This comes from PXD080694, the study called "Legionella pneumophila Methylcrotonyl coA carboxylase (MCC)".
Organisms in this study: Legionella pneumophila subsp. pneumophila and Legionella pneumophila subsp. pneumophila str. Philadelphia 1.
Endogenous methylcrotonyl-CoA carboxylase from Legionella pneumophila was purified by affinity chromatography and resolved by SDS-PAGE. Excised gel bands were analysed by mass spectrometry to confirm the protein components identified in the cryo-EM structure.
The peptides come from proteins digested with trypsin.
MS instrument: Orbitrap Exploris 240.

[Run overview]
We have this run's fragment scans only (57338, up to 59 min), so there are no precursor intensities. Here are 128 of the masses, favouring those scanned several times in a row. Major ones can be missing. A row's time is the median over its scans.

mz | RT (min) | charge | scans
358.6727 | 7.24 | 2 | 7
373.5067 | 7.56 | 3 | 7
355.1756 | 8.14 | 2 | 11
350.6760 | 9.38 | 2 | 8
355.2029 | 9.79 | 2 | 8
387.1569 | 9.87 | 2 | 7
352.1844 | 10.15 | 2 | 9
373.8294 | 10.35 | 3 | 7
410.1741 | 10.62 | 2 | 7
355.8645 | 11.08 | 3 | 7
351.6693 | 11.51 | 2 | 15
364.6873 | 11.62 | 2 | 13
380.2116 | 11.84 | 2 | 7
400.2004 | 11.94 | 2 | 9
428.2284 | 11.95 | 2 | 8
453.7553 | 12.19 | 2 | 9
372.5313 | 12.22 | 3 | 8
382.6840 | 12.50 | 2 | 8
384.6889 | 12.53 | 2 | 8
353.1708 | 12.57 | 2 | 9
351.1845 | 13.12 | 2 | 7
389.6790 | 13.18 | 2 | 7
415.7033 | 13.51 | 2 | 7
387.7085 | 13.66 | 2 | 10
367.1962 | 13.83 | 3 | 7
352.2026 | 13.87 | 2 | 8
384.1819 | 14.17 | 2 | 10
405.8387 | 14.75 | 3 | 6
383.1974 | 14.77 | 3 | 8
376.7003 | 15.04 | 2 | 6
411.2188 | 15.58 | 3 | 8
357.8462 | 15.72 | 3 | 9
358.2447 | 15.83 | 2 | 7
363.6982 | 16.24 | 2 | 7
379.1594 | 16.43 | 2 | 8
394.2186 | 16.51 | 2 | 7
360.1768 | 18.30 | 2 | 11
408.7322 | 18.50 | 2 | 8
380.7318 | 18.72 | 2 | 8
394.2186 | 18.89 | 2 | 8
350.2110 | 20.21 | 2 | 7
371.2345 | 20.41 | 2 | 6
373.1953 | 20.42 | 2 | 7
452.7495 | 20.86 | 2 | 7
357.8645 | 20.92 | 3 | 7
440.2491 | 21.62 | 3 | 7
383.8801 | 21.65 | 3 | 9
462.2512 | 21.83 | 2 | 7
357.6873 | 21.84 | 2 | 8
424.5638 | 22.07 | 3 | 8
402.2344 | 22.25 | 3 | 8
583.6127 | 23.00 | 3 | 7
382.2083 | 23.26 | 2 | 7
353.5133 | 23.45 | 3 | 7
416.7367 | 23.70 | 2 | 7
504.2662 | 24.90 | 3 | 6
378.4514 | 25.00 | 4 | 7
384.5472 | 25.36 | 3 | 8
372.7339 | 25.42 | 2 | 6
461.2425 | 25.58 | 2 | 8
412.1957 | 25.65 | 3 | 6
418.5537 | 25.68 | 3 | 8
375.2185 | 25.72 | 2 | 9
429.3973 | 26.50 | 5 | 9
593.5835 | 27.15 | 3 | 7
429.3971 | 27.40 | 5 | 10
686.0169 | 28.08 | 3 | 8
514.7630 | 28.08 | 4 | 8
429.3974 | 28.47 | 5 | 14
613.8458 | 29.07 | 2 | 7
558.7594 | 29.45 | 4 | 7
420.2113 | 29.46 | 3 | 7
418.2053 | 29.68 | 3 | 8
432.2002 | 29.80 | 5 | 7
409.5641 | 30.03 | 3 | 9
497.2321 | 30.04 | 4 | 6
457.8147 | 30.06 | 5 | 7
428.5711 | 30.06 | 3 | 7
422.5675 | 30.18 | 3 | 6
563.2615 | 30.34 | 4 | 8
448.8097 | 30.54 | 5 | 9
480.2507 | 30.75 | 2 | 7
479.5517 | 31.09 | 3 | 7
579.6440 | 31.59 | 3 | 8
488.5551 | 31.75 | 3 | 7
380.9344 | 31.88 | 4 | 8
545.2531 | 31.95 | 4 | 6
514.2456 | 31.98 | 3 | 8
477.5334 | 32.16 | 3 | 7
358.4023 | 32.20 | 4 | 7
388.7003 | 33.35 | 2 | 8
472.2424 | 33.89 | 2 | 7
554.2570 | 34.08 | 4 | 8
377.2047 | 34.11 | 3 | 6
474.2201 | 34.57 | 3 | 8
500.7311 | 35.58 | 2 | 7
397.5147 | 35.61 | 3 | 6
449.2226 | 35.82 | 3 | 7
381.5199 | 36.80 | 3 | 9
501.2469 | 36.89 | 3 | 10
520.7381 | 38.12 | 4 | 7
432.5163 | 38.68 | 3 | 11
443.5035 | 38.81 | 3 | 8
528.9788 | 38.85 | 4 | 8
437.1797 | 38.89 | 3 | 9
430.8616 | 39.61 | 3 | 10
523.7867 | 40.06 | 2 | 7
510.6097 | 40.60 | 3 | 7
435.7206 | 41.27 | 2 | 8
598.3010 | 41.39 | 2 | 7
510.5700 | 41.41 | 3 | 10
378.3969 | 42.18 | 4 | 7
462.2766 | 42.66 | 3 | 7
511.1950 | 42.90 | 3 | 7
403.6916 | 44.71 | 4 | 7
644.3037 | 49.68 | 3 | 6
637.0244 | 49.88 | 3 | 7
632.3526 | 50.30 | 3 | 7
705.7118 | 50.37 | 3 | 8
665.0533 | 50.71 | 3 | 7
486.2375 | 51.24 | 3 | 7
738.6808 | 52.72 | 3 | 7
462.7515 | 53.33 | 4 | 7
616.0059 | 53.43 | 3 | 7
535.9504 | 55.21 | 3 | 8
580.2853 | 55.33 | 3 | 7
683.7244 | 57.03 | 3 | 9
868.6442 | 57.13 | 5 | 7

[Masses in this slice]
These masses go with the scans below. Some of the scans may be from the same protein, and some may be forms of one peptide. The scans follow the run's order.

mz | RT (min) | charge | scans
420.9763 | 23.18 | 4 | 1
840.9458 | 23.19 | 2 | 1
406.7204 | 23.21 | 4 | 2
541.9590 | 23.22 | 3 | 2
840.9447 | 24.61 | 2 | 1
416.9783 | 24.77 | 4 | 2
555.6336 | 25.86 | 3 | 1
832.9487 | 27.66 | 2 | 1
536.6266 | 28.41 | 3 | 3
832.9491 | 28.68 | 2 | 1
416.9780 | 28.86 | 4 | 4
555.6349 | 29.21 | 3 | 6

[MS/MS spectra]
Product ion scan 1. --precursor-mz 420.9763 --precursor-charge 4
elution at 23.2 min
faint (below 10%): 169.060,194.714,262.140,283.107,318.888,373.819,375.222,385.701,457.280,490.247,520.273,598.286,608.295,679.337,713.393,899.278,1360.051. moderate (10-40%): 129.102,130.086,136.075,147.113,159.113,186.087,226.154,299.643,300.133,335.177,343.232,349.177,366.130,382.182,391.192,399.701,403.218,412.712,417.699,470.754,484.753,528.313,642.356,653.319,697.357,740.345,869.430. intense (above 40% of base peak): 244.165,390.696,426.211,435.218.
Best candidate: [Carbamidomethyl]-HGAKM[Oxidation]VTAVANANVPK, 30%; or HGAK[Carbamidomethyl]M[Oxidation]VTAVANANVPK, 25%; or H[Carbamidomethyl]GAKM[Oxidation]VTAVANANVPK, 15%
Too few site-determining ions to place the modification firmly.
Peak annotations for the leading candidate: 129.102 y1-H2O+ | 130.086 y1-NH3+ | 147.113 y1+ | 186.087 int(AN) | 226.154 y2-H2O+ | 244.165 y2+ | 299.643 b5++ | 300.133 int(NAN) | 343.232 y3+ | 349.177 b6++ | 390.696 b7-H2O++ | 391.192 b7-NH3++ | 399.701 b7++ | 426.211 b8-H2O++ | 435.218 b8++ | 457.280 y4+ | 484.753 b9++ | 520.273 b10++ | 528.313 y5+ | 598.286 b5+ | 642.356 y6+ | 679.337 b6-H2O+ | 697.357 b6+ | 713.393 y7+ | 869.430 b8+

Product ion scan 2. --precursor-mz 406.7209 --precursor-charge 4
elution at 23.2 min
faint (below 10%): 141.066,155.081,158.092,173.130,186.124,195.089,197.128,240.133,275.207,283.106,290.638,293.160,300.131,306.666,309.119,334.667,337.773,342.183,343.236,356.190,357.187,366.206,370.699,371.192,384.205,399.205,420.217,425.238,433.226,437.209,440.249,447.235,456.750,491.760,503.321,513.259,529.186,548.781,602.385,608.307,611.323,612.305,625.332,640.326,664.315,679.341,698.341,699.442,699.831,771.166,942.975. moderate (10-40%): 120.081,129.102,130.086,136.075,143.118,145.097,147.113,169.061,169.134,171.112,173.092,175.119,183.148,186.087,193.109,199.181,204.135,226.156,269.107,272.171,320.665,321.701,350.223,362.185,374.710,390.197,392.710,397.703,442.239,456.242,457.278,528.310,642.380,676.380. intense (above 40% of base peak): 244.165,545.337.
Best candidate: HGAKM[Oxidation]VTAVANANVPK, 99%
Peak annotations: 129.102 y1-H2O+ | 130.086 y1-NH3+ | 147.113 y1+ | 195.089 b2+ | 226.156 y2-H2O+ | 244.165 y2+ | 300.131 int(NAN) | 320.665 b6++ | 343.236 y3+ | 356.190 int(AVAN) | 362.185 b7-H2O++ | 371.192 b7++ | 397.703 b8-H2O++ | 440.249 y4-NH3+ | 447.235 b9-H2O++ | 456.242 b9++ | 457.278 y4+ | 491.760 b10++ | 528.310 y5+ | 548.781 b11++ | 625.332 y6-NH3+ | 640.326 b6+

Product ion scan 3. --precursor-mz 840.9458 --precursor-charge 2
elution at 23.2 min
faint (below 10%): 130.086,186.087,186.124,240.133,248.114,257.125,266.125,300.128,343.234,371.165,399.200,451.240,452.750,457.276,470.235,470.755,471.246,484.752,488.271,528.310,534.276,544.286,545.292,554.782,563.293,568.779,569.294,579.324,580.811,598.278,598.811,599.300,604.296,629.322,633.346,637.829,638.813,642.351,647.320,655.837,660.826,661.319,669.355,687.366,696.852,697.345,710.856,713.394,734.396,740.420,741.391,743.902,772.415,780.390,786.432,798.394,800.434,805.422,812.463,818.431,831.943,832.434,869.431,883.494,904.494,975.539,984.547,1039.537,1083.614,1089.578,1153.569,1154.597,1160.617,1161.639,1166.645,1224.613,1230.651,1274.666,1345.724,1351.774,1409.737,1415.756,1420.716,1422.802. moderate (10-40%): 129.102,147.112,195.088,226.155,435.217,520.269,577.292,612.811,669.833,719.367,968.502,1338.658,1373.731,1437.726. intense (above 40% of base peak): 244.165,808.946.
Against scan 2, the neutral mass is about 57.02 Da heavier. The peaks in common include that scan's b2+, y1+, y2+, y3+, y4+ and y5+. Moved by the same mass, divided by the ion's charge: that scan's b6+ to 697.345, b9++ to 484.752, b10++ to 520.269, b11++ to 577.292.
Best candidate: HGAK[Carbamidomethyl]M[Oxidation]VTAVANANVPK, 90%
Peak annotations: 129.102 y1-H2O+ | 130.086 y1-NH3+ | 147.112 y1+ | 186.087 int(AN) | 195.088 b2+ | 226.155 y2-H2O+ | 244.165 y2+ | 248.114 b3-H2O+ | 257.125 int(ANA) | 266.125 b3+ | 300.128 int(NAN) | 343.234 y3+ | 371.165 int(ANAN) | 399.200 int(NANV) | 435.217 b8++ | 451.240 b4+ | 457.276 y4+ | 484.752 b9++ | 520.269 b10++ | 528.310 y5+ | 534.276 b5-CH4SO+ | 568.779 b11-NH3++ | 577.292 b11++ | 598.278 b5+ | 604.296 b12-NH3++ | 612.811 b12++ | 633.346 b6-CH4SO+ | 642.351 y6+ | 660.826 b13-H2O++ | 661.319 b13-NH3++ | 669.833 b13++ | 697.345 b6+ | 710.856 b14-NH3++ | 713.394 y7+ | 719.367 b14++ | 734.396 b7-CH4SO+ | 740.420 y15-CH4SO++ | 743.902 y14++ | 772.415 y15++ | 780.390 b7-H2O+ | 798.394 b7+ | 808.946 prec-CH4SO++ | 812.463 y8+ | 831.943 prec-H2O++ | 832.434 prec-NH3++ | 869.431 b8+ | 883.494 y9+ | 904.494 b9-CH4SO+ | 968.502 b9+ | 975.539 b10-CH4SO+ | 984.547 y10+ | 1039.537 b10+ | 1083.614 y11+ | 1089.578 b11-CH4SO+ | 1153.569 b11+ | 1160.617 b12-CH4SO+ | 1166.645 y12-CH4SO+ | 1224.613 b12+ | 1230.651 y12+ | 1274.666 b13-CH4SO+ | 1338.658 b13+ | 1351.774 y13-CH4SO+ | 1373.731 b14-CH4SO+ | 1409.737 a14+ | 1415.756 y13+ | 1422.802 y14-CH4SO+ | 1437.726 b14+

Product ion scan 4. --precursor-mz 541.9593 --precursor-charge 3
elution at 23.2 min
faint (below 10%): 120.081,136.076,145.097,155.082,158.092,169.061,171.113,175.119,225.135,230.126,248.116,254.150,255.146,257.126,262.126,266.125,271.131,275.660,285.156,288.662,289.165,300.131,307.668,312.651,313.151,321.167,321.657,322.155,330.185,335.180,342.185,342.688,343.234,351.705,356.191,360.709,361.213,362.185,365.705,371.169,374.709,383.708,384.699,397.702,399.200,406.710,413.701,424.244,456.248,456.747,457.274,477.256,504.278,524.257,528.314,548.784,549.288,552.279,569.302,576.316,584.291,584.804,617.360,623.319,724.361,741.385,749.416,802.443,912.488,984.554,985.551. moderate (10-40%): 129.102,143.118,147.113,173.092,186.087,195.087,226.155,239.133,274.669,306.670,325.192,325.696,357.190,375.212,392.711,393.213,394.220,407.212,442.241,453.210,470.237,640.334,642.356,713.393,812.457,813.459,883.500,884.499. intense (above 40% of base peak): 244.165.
The same neutral mass as scan 2, at another charge and at about the same time. Recurring here: that scan's b6+, b9++, b11++, y1+, y2+, y3+, y4+ and y5+.
Best candidate: HGAKM[Oxidation]VTAVANANVPK, 99%
Peak annotations: 129.102 y1-H2O+ | 147.113 y1+ | 195.087 b2+ | 226.155 y2-H2O+ | 244.165 y2+ | 248.116 b3-H2O+ | 257.126 int(ANA) | 262.126 b5-H2O++ | 266.125 b3+ | 271.131 b5++ | 285.156 int(VAN) | 300.131 int(NAN) | 343.234 y3+ | 356.191 int(AVAN) | 362.185 b7-H2O++ | 371.169 int(ANAN) | 394.220 b4+ | 397.702 b8-H2O++ | 399.200 int(NANV) | 406.710 b8++ | 456.248 b9++ | 457.274 y4+ | 477.256 b5-CH4SO+ | 528.314 y5+ | 548.784 b11++ | 584.291 b12++ | 640.334 b6+ | 642.356 y6+ | 713.393 y7+ | 741.385 b7+ | 812.457 y8+ | 883.500 y9+ | 984.554 y10+

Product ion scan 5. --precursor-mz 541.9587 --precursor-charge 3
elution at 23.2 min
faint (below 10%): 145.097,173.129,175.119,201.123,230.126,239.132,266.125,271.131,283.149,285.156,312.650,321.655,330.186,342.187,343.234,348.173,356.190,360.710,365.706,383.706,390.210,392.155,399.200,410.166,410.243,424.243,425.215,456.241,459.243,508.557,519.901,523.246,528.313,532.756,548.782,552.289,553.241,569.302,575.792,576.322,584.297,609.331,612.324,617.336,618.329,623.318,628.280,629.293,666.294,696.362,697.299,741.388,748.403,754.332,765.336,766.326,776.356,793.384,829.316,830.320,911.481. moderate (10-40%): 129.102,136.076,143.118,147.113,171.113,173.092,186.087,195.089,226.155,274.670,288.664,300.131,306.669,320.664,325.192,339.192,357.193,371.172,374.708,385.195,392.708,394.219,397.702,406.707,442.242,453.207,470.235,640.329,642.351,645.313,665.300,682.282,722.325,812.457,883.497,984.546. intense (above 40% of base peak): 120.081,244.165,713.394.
The same neutral mass as scan 2, at another charge and at about the same time. Shared peaks include scan 2's b6+, b6++, b9++, b11++, y1+, y2+, y3+ and y5+.
Best candidate: HGAKM[Oxidation]VTAVANANVPK, 99%
Peak annotations: 129.102 y1-H2O+ | 147.113 y1+ | 195.089 b2+ | 226.155 y2-H2O+ | 244.165 y2+ | 266.125 b3+ | 271.131 b5++ | 285.156 int(VAN) | 300.131 int(NAN) | 320.664 b6++ | 343.234 y3+ | 356.190 int(AVAN) | 394.219 b4+ | 397.702 b8-H2O++ | 399.200 int(NANV) | 406.707 b8++ | 456.241 b9++ | 523.246 b5-H2O+ | 528.313 y5+ | 548.782 b11++ | 575.792 b12-NH3++ | 576.322 b6-CH4SO+ | 584.297 b12++ | 612.324 a6+ | 640.329 b6+ | 642.351 y6+ | 696.362 y7-NH3+ | 713.394 y7+ | 812.457 y8+ | 883.497 y9+ | 911.481 b9+ | 984.546 y10+

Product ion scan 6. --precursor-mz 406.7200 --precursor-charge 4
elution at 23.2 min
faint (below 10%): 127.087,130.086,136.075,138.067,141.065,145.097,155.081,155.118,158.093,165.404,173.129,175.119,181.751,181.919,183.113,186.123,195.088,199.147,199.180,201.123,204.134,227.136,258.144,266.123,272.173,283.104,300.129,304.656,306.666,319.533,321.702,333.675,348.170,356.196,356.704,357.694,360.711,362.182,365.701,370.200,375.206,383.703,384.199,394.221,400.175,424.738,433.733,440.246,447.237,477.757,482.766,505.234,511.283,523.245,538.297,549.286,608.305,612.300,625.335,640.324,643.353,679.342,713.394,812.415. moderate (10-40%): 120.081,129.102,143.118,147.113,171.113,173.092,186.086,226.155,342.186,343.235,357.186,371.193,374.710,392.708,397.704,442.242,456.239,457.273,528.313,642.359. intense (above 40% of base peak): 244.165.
The same neutral mass as scan 5, in a different charge state and at about the same time. Recurring here: that scan's b6+, b9++, y1+, y2+, y3+, y5+, y6+ and y7+.
Best candidate: HGAKM[Oxidation]VTAVANANVPK, 99%
Peak annotations: 129.102 y1-H2O+ | 130.086 y1-NH3+ | 143.118 int(AV-CO) | 145.097 int(TA-CO) | 147.113 y1+ | 155.081 int(TA-H2O) | 158.093 int(AN-CO) | 171.113 int(AV) | 173.092 int(TA) | 173.129 int(VT-CO) | 183.113 int(VT-H2O) | 186.086 int(AN) | 195.088 b2+ | 201.123 int(VT) | 226.155 y2-H2O+ | 227.136 y2-NH3+ | 244.165 y2+ | 266.123 b3+ | 300.129 int(NAN) | 343.235 y3+ | 356.196 int(AVAN) | 362.182 b7-H2O++ | 371.193 b7++ | 375.206 int(KM[Oxidation]V) | 394.221 b4+ | 397.704 b8-H2O++ | 433.733 y9-NH3++ | 440.246 y4-NH3+ | 447.237 b9-H2O++ | 456.239 b9++ | 457.273 y4+ | 511.283 y5-NH3+ | 523.245 b5-H2O+ | 528.313 y5+ | 625.335 y6-NH3+ | 640.324 b6+ | 642.359 y6+ | 713.394 y7+ | 812.415 b8+

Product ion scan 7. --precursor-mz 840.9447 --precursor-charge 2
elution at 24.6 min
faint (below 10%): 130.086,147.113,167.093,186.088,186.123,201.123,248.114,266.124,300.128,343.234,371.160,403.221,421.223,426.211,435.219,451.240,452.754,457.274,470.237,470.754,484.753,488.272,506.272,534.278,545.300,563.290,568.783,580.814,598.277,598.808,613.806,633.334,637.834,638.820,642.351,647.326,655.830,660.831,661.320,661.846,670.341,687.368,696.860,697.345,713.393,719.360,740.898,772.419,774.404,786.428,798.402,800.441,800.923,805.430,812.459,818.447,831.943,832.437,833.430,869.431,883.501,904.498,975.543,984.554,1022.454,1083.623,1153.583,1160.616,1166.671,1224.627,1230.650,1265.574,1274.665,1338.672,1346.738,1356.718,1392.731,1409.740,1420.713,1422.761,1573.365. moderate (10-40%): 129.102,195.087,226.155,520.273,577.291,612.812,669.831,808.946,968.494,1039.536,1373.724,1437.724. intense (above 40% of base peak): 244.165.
The same precursor as scan 3. The peaks in common include that scan's y6+, y7+, y8+, y9+, y10+, y11+, y12+ and y15++.
Best candidate: HGAK[Carbamidomethyl]M[Oxidation]VTAVANANVPK, 90%
Peak annotations: 129.102 y1-H2O+ | 130.086 y1-NH3+ | 147.113 y1+ | 167.093 a2+ | 186.088 int(AN) | 195.087 b2+ | 201.123 int(VT) | 226.155 y2-H2O+ | 244.165 y2+ | 248.114 b3-H2O+ | 266.124 b3+ | 300.128 int(NAN) | 343.234 y3+ | 426.211 b8-H2O++ | 435.219 b8++ | 451.240 b4+ | 457.274 y4+ | 484.753 b9++ | 520.273 b10++ | 534.278 b5-CH4SO+ | 568.783 b11-NH3++ | 577.291 b11++ | 598.277 b5+ | 612.812 b12++ | 642.351 y6+ | 660.831 b13-H2O++ | 661.320 b13-NH3++ | 669.831 b13++ | 697.345 b6+ | 713.393 y7+ | 719.360 b14++ | 772.419 y15++ | 798.402 b7+ | 805.430 b8-CH4SO+ | 808.946 prec-CH4SO++ | 812.459 y8+ | 831.943 prec-H2O++ | 832.437 prec-NH3++ | 869.431 b8+ | 883.501 y9+ | 904.498 b9-CH4SO+ | 968.494 b9+ | 975.543 b10-CH4SO+ | 984.554 y10+ | 1039.536 b10+ | 1083.623 y11+ | 1153.583 b11+ | 1160.616 b12-CH4SO+ | 1224.627 b12+ | 1230.650 y12+ | 1274.665 b13-CH4SO+ | 1338.672 b13+ | 1373.724 b14-CH4SO+ | 1409.740 a14+ | 1420.713 b14-NH3+ | 1437.724 b14+

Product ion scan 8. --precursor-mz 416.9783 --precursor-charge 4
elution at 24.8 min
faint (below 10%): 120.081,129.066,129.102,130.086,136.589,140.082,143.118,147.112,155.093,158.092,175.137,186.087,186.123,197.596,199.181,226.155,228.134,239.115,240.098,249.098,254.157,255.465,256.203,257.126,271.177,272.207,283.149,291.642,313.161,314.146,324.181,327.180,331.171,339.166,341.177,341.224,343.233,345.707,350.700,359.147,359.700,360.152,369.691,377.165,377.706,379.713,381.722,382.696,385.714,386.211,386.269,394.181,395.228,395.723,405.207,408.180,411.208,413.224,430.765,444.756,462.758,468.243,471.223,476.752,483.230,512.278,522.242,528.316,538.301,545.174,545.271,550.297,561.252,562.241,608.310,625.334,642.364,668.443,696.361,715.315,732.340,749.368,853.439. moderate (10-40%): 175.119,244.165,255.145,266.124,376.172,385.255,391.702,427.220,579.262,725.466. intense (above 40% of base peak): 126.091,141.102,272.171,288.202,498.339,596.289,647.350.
Compared with scan 7, the neutral mass is about 15.99 Da lighter. Shared peaks include scan 7's b3+, y1+, y2+, y3+ and y6+. Shifted by that mass, divided by the ion's charge: scan 7's b8+ to 853.439, b8++ to 427.220, b9++ to 476.752, b10++ to 512.278.
Best candidate: HGAK[Carbamidomethyl]MVTAVANANVPK, 50%; or HGAKM[Carbamidomethyl]VTAVANANVPK, 20%
Too few site-determining ions to place the modification firmly.
Peak annotations for the leading candidate: 129.102 y1-H2O+ | 130.086 y1-NH3+ | 147.112 y1+ | 226.155 y2-H2O+ | 244.165 y2+ | 257.126 int(ANA) | 266.124 b3+ | 291.642 b5++ | 341.177 b6++ | 343.233 y3+ | 350.700 y13++++ | 382.696 b7-H2O++ | 391.702 b7++ | 427.220 b8++ | 468.243 b9-NH3++ | 476.752 b9++ | 512.278 b10++ | 528.316 y5+ | 596.289 b12-NH3++ | 625.334 y6-NH3+ | 642.364 y6+ | 696.361 y7-NH3+ | 853.439 b8+

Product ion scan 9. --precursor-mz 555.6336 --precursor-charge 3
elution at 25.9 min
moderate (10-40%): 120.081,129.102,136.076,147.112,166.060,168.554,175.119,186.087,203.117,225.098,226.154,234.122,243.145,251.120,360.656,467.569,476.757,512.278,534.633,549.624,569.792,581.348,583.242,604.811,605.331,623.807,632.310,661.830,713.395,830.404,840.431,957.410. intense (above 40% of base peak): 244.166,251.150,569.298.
Best candidate: HGAK[Carbamidomethyl]MVTAVANANVPK, 20%; or H[Carbamidomethyl]GAKMVTAVANANVPK, 10%
Too few site-determining ions to place the modification firmly.
Peak annotations for the leading candidate: 129.102 y1-H2O+ | 147.112 y1+ | 226.154 y2-H2O+ | 244.166 y2+ | 476.757 b9++ | 512.278 b10++ | 549.624 prec-H2O+++ | 569.298 b11++ | 604.811 b12++ | 661.830 b13++ | 713.395 y7+

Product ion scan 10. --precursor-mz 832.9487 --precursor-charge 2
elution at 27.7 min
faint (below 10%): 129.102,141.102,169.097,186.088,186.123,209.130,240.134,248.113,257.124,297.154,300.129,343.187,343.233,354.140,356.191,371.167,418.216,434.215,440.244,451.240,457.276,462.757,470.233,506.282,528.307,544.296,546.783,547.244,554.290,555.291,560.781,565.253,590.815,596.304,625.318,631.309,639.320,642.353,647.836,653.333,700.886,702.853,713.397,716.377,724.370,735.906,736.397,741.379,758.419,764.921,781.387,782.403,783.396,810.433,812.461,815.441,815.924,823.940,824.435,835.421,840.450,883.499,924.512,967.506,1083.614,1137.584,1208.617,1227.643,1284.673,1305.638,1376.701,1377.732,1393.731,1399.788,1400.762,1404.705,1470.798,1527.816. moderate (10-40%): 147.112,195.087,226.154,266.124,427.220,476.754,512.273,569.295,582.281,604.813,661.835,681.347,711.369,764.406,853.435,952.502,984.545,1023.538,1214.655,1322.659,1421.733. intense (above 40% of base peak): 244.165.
Compared with scan 7, the neutral mass is about 15.99 Da lighter. The peaks in common include scan 7's y3+, y4+, y6+, y7+, y8+, y9+, y10+ and y11+. Shifted by that mass, divided by the ion's charge: that scan's b5+ to 582.281, b6+ to 681.347, b7+ to 782.403, b8+ to 853.435, b8++ to 427.220.
Best candidate: HGAK[Carbamidomethyl]MVTAVANANVPK, 90%
Peak annotations: 129.102 y1-H2O+ | 147.112 y1+ | 186.088 int(AN) | 195.087 b2+ | 226.154 y2-H2O+ | 244.165 y2+ | 248.113 b3-H2O+ | 257.124 int(ANA) | 266.124 b3+ | 300.129 int(NAN) | 343.233 y3+ | 356.191 int(AVAN) | 371.167 int(ANAN) | 418.216 b8-H2O++ | 427.220 b8++ | 434.215 b4-NH3+ | 451.240 b4+ | 457.276 y4+ | 476.754 b9++ | 512.273 b10++ | 528.307 y5+ | 554.290 a5+ | 560.781 b11-NH3++ | 565.253 b5-NH3+ | 569.295 b11++ | 582.281 b5+ | 596.304 b12-NH3++ | 604.813 b12++ | 642.353 y6+ | 661.835 b13++ | 681.347 b6+ | 702.853 b14-NH3++ | 711.369 b14++ | 713.397 y7+ | 735.906 y14++ | 782.403 b7+ | 812.461 y8+ | 823.940 prec-H2O++ | 824.435 prec-NH3++ | 835.421 b8-H2O+ | 853.435 b8+ | 883.499 y9+ | 924.512 a9+ | 952.502 b9+ | 984.545 y10+ | 1023.538 b10+ | 1083.614 y11+ | 1137.584 b11+ | 1208.617 b12+ | 1214.655 y12+ | 1305.638 b13-NH3+ | 1322.659 b13+ | 1393.731 a14+ | 1404.705 b14-NH3+ | 1421.733 b14+ | 1470.798 y14+ | 1527.816 y15+

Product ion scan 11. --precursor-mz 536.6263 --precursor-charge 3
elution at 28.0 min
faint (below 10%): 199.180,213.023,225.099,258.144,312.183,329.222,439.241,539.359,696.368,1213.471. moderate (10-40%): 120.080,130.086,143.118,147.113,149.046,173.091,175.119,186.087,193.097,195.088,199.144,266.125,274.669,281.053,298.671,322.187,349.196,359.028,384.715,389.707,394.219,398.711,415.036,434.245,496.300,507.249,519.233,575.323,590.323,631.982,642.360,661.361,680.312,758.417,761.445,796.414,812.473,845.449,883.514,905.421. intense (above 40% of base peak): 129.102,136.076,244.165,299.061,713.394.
Against scan 10, this peptide measures about 57.03 Da lighter. Shared peaks include that scan's b2+, b3+, y1+, y2+, y6+, y7+, y8+ and y9+. Shifted by that mass, divided by the ion's charge: that scan's b4+ to 394.219, b8+ to 796.414, b8++ to 398.711.
Best candidate: HGAKMVTAVANANVPK, 99%
Peak annotations: 129.102 y1-H2O+ | 130.086 y1-NH3+ | 147.113 y1+ | 195.088 b2+ | 244.165 y2+ | 266.125 b3+ | 389.707 b8-H2O++ | 394.219 b4+ | 398.711 b8++ | 439.241 b9-H2O++ | 507.249 b5-H2O+ | 642.360 y6+ | 696.368 y7-NH3+ | 713.394 y7+ | 796.414 b8+ | 812.473 y8+ | 883.514 y9+

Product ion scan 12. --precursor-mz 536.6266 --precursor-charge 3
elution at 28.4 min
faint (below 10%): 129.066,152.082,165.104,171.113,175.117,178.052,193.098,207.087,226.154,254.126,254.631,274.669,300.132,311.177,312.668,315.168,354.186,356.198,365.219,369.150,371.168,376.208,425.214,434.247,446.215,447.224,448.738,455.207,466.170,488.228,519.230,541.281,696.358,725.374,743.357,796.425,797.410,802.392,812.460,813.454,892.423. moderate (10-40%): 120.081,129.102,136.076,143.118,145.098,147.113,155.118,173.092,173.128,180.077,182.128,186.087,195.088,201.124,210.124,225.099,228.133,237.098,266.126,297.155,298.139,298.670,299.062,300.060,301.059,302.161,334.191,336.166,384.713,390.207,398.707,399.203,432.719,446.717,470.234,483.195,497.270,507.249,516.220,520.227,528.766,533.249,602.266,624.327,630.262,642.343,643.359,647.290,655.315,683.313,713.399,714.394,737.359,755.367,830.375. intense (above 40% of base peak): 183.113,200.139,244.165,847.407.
Same precursor as scan 11 and at about the same time. The peaks in common include scan 11's b2+, b3+, b8+, b8++, y1+, y2+, y7+ and y8+.
Best candidate: HGAKMVTAVANANVPK, 99%
Peak annotations: 129.102 y1-H2O+ | 147.113 y1+ | 195.088 b2+ | 226.154 y2-H2O+ | 244.165 y2+ | 254.126 b5-H2O++ | 266.126 b3+ | 312.668 b6++ | 354.186 b7-H2O++ | 376.208 b4-H2O+ | 398.707 b8++ | 507.249 b5-H2O+ | 624.327 b6+ | 696.358 y7-NH3+ | 713.399 y7+ | 725.374 b7+ | 796.425 b8+ | 812.460 y8+

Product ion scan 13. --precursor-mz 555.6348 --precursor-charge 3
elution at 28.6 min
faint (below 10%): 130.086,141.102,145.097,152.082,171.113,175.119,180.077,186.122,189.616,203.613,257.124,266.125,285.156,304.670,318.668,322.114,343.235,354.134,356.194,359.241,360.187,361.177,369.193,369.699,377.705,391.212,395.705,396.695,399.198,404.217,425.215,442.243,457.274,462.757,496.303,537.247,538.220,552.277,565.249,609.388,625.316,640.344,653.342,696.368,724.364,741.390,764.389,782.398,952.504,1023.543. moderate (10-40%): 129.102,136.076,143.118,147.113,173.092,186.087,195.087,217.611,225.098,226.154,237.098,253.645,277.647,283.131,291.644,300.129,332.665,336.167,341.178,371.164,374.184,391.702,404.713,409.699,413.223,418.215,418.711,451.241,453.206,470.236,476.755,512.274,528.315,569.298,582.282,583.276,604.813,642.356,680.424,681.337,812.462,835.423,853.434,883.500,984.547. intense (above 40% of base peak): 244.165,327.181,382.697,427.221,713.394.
Same neutral mass as scan 10, at another charge. Recurring here: that scan's y3+, y4+, y5+, y6+, y7+, y8+, y9+ and y10+.
Best candidate: HGAK[Carbamidomethyl]MVTAVANANVPK, 85%
Peak annotations: 129.102 y1-H2O+ | 130.086 y1-NH3+ | 143.118 int(AV-CO) | 145.097 int(TA-CO) | 147.113 y1+ | 171.113 int(AV) | 173.092 int(TA) | 186.087 int(AN) | 195.087 b2+ | 217.611 b4-NH3++ | 226.154 y2-H2O+ | 244.165 y2+ | 257.124 int(ANA) | 266.125 b3+ | 283.131 b5-NH3++ | 285.156 int(VAN) | 291.644 b5++ | 300.129 int(NAN) | 332.665 b6-NH3++ | 341.178 b6++ | 343.235 y3+ | 356.194 int(AVAN) | 382.697 b7-H2O++ | 391.702 b7++ | 399.198 int(NANV) | 418.215 b8-H2O++ | 418.711 b8-NH3++ | 427.221 b8++ | 451.241 b4+ | 457.274 y4+ | 476.755 b9++ | 512.274 b10++ | 528.315 y5+ | 565.249 b5-NH3+ | 569.298 b11++ | 582.282 b5+ | 604.813 b12++ | 642.356 y6+ | 696.368 y7-NH3+ | 713.394 y7+ | 764.389 b7-H2O+ | 782.398 b7+ | 812.462 y8+ | 835.423 b8-H2O+ | 853.434 b8+ | 883.500 y9+ | 952.504 b9+ | 984.547 y10+ | 1023.543 b10+

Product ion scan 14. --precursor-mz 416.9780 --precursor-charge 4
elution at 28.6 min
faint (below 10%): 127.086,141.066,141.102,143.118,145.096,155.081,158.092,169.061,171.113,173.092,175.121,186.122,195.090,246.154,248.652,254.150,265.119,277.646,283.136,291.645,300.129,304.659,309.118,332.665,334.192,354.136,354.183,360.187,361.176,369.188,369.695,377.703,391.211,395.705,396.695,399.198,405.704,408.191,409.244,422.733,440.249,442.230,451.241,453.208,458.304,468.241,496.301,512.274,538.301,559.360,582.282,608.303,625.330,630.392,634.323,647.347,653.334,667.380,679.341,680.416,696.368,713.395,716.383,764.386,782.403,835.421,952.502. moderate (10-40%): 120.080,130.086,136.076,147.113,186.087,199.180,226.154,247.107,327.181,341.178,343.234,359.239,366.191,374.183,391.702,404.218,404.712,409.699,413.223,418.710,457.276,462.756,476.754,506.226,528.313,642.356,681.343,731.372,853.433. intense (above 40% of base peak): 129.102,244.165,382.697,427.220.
Best candidate: HGAK[Carbamidomethyl]MVTAVANANVPK, 45%; or [Carbamidomethyl]-HGAKMVTAVANANVPK, 15%; or H[Carbamidomethyl]GAKMVTAVANANVPK, 10%
Too few site-determining ions to place the modification firmly.
Peak annotations for the leading candidate: 129.102 y1-H2O+ | 130.086 y1-NH3+ | 143.118 int(AV-CO) | 145.096 int(TA-CO) | 147.113 y1+ | 155.081 int(TA-H2O) | 158.092 int(AN-CO) | 171.113 int(AV) | 173.092 int(TA) | 186.087 int(AN) | 195.090 b2+ | 226.154 y2-H2O+ | 244.165 y2+ | 291.645 b5++ | 300.129 int(NAN) | 332.665 b6-NH3++ | 341.178 b6++ | 343.234 y3+ | 382.697 b7-H2O++ | 391.702 b7++ | 399.198 int(NANV) | 418.710 b8-NH3++ | 427.220 b8++ | 440.249 y4-NH3+ | 451.241 b4+ | 457.276 y4+ | 468.241 b9-NH3++ | 476.754 b9++ | 512.274 b10++ | 528.313 y5+ | 582.282 b5+ | 625.330 y6-NH3+ | 642.356 y6+ | 681.343 b6+ | 696.368 y7-NH3+ | 713.395 y7+ | 764.386 b7-H2O+ | 782.403 b7+ | 835.421 b8-H2O+ | 853.433 b8+ | 952.502 b9+

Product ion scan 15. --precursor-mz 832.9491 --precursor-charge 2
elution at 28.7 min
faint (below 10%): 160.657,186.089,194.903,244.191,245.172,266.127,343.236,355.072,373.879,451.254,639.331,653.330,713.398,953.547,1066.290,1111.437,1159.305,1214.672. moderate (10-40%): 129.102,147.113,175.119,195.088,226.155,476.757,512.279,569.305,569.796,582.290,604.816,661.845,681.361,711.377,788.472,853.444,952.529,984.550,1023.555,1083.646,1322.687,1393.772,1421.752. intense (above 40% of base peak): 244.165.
The same precursor as scan 10. The peaks in common include that scan's b14+, b14++, y1+, y2+, y3+, y7+, y10+ and y12+.
Best candidate: HGAK[Carbamidomethyl]MVTAVANANVPK, 75%
Peak annotations: 129.102 y1-H2O+ | 147.113 y1+ | 186.089 int(AN) | 195.088 b2+ | 244.165 y2+ | 266.127 b3+ | 343.236 y3+ | 451.254 b4+ | 476.757 b9++ | 512.279 b10++ | 569.305 b11++ | 582.290 b5+ | 604.816 b12++ | 653.330 b13-NH3++ | 661.845 b13++ | 681.361 b6+ | 711.377 b14++ | 713.398 y7+ | 853.444 b8+ | 952.529 b9+ | 984.550 y10+ | 1023.555 b10+ | 1083.646 y11+ | 1214.672 y12+ | 1322.687 b13+ | 1421.752 b14+

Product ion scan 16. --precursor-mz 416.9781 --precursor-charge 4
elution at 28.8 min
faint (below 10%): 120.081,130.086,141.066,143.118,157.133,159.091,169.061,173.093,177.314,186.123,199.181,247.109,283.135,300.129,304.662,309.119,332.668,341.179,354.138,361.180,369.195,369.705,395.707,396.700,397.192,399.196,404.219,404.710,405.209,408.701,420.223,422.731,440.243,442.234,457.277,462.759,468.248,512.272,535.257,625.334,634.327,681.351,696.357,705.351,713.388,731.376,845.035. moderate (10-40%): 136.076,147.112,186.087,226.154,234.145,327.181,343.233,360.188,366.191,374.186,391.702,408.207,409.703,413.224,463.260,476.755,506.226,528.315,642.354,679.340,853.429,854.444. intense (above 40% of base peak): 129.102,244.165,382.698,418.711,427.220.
Best candidate: HGAK[Carbamidomethyl]MVTAVANANVPK, 25%; or [Carbamidomethyl]-HGAKMVTAVANANVPK, 25%; or H[Carbamidomethyl]GAKMVTAVANANVPK, 15%
Too few site-determining ions to place the modification firmly.
Peak annotations for the leading candidate: 129.102 y1-H2O+ | 130.086 y1-NH3+ | 147.112 y1+ | 173.093 int(TA) | 186.087 int(AN) | 226.154 y2-H2O+ | 244.165 y2+ | 283.135 b5-NH3++ | 300.129 int(NAN) | 332.668 b6-NH3++ | 341.179 b6++ | 343.233 y3+ | 382.698 b7-H2O++ | 391.702 b7++ | 399.196 int(NANV) | 418.711 b8-NH3++ | 427.220 b8++ | 440.243 y4-NH3+ | 457.277 y4+ | 476.755 b9++ | 512.272 b10++ | 528.315 y5+ | 625.334 y6-NH3+ | 642.354 y6+ | 681.351 b6+ | 713.388 y7+ | 853.429 b8+

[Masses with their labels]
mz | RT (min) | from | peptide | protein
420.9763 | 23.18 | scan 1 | [Carbamidomethyl]-HGAKM[Oxidation]VTAVANANVPK (only a guess) | Propionyl CoA carboxylase beta subunit (Q5ZUH1), if the peptide is right
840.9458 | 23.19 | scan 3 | HGAK[Carbamidomethyl]M[Oxidation]VTAVANANVPK | Propionyl CoA carboxylase beta subunit (Q5ZUH1)
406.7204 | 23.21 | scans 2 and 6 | HGAKM[Oxidation]VTAVANANVPK | Propionyl CoA carboxylase beta subunit (Q5ZUH1)
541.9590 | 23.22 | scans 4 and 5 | HGAKM[Oxidation]VTAVANANVPK | Propionyl CoA carboxylase beta subunit (Q5ZUH1)
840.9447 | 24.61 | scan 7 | HGAK[Carbamidomethyl]M[Oxidation]VTAVANANVPK | Propionyl CoA carboxylase beta subunit (Q5ZUH1)
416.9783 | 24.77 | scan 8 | HGAK[Carbamidomethyl]MVTAVANANVPK (uncertain) | Propionyl CoA carboxylase beta subunit (Q5ZUH1), if the peptide is right
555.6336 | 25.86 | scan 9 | HGAK[Carbamidomethyl]MVTAVANANVPK (only a guess) | Propionyl CoA carboxylase beta subunit (Q5ZUH1), if the peptide is right
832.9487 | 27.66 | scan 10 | HGAK[Carbamidomethyl]MVTAVANANVPK | Propionyl CoA carboxylase beta subunit (Q5ZUH1)
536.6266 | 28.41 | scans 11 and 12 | HGAKMVTAVANANVPK | Propionyl CoA carboxylase beta subunit (Q5ZUH1)
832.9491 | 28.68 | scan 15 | HGAK[Carbamidomethyl]MVTAVANANVPK (uncertain) | Propionyl CoA carboxylase beta subunit (Q5ZUH1), if the peptide is right
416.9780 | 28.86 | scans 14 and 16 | HGAK[Carbamidomethyl]MVTAVANANVPK (only a guess) | Propionyl CoA carboxylase beta subunit (Q5ZUH1), if the peptide is right
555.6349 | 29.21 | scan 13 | HGAK[Carbamidomethyl]MVTAVANANVPK | Propionyl CoA carboxylase beta subunit (Q5ZUH1)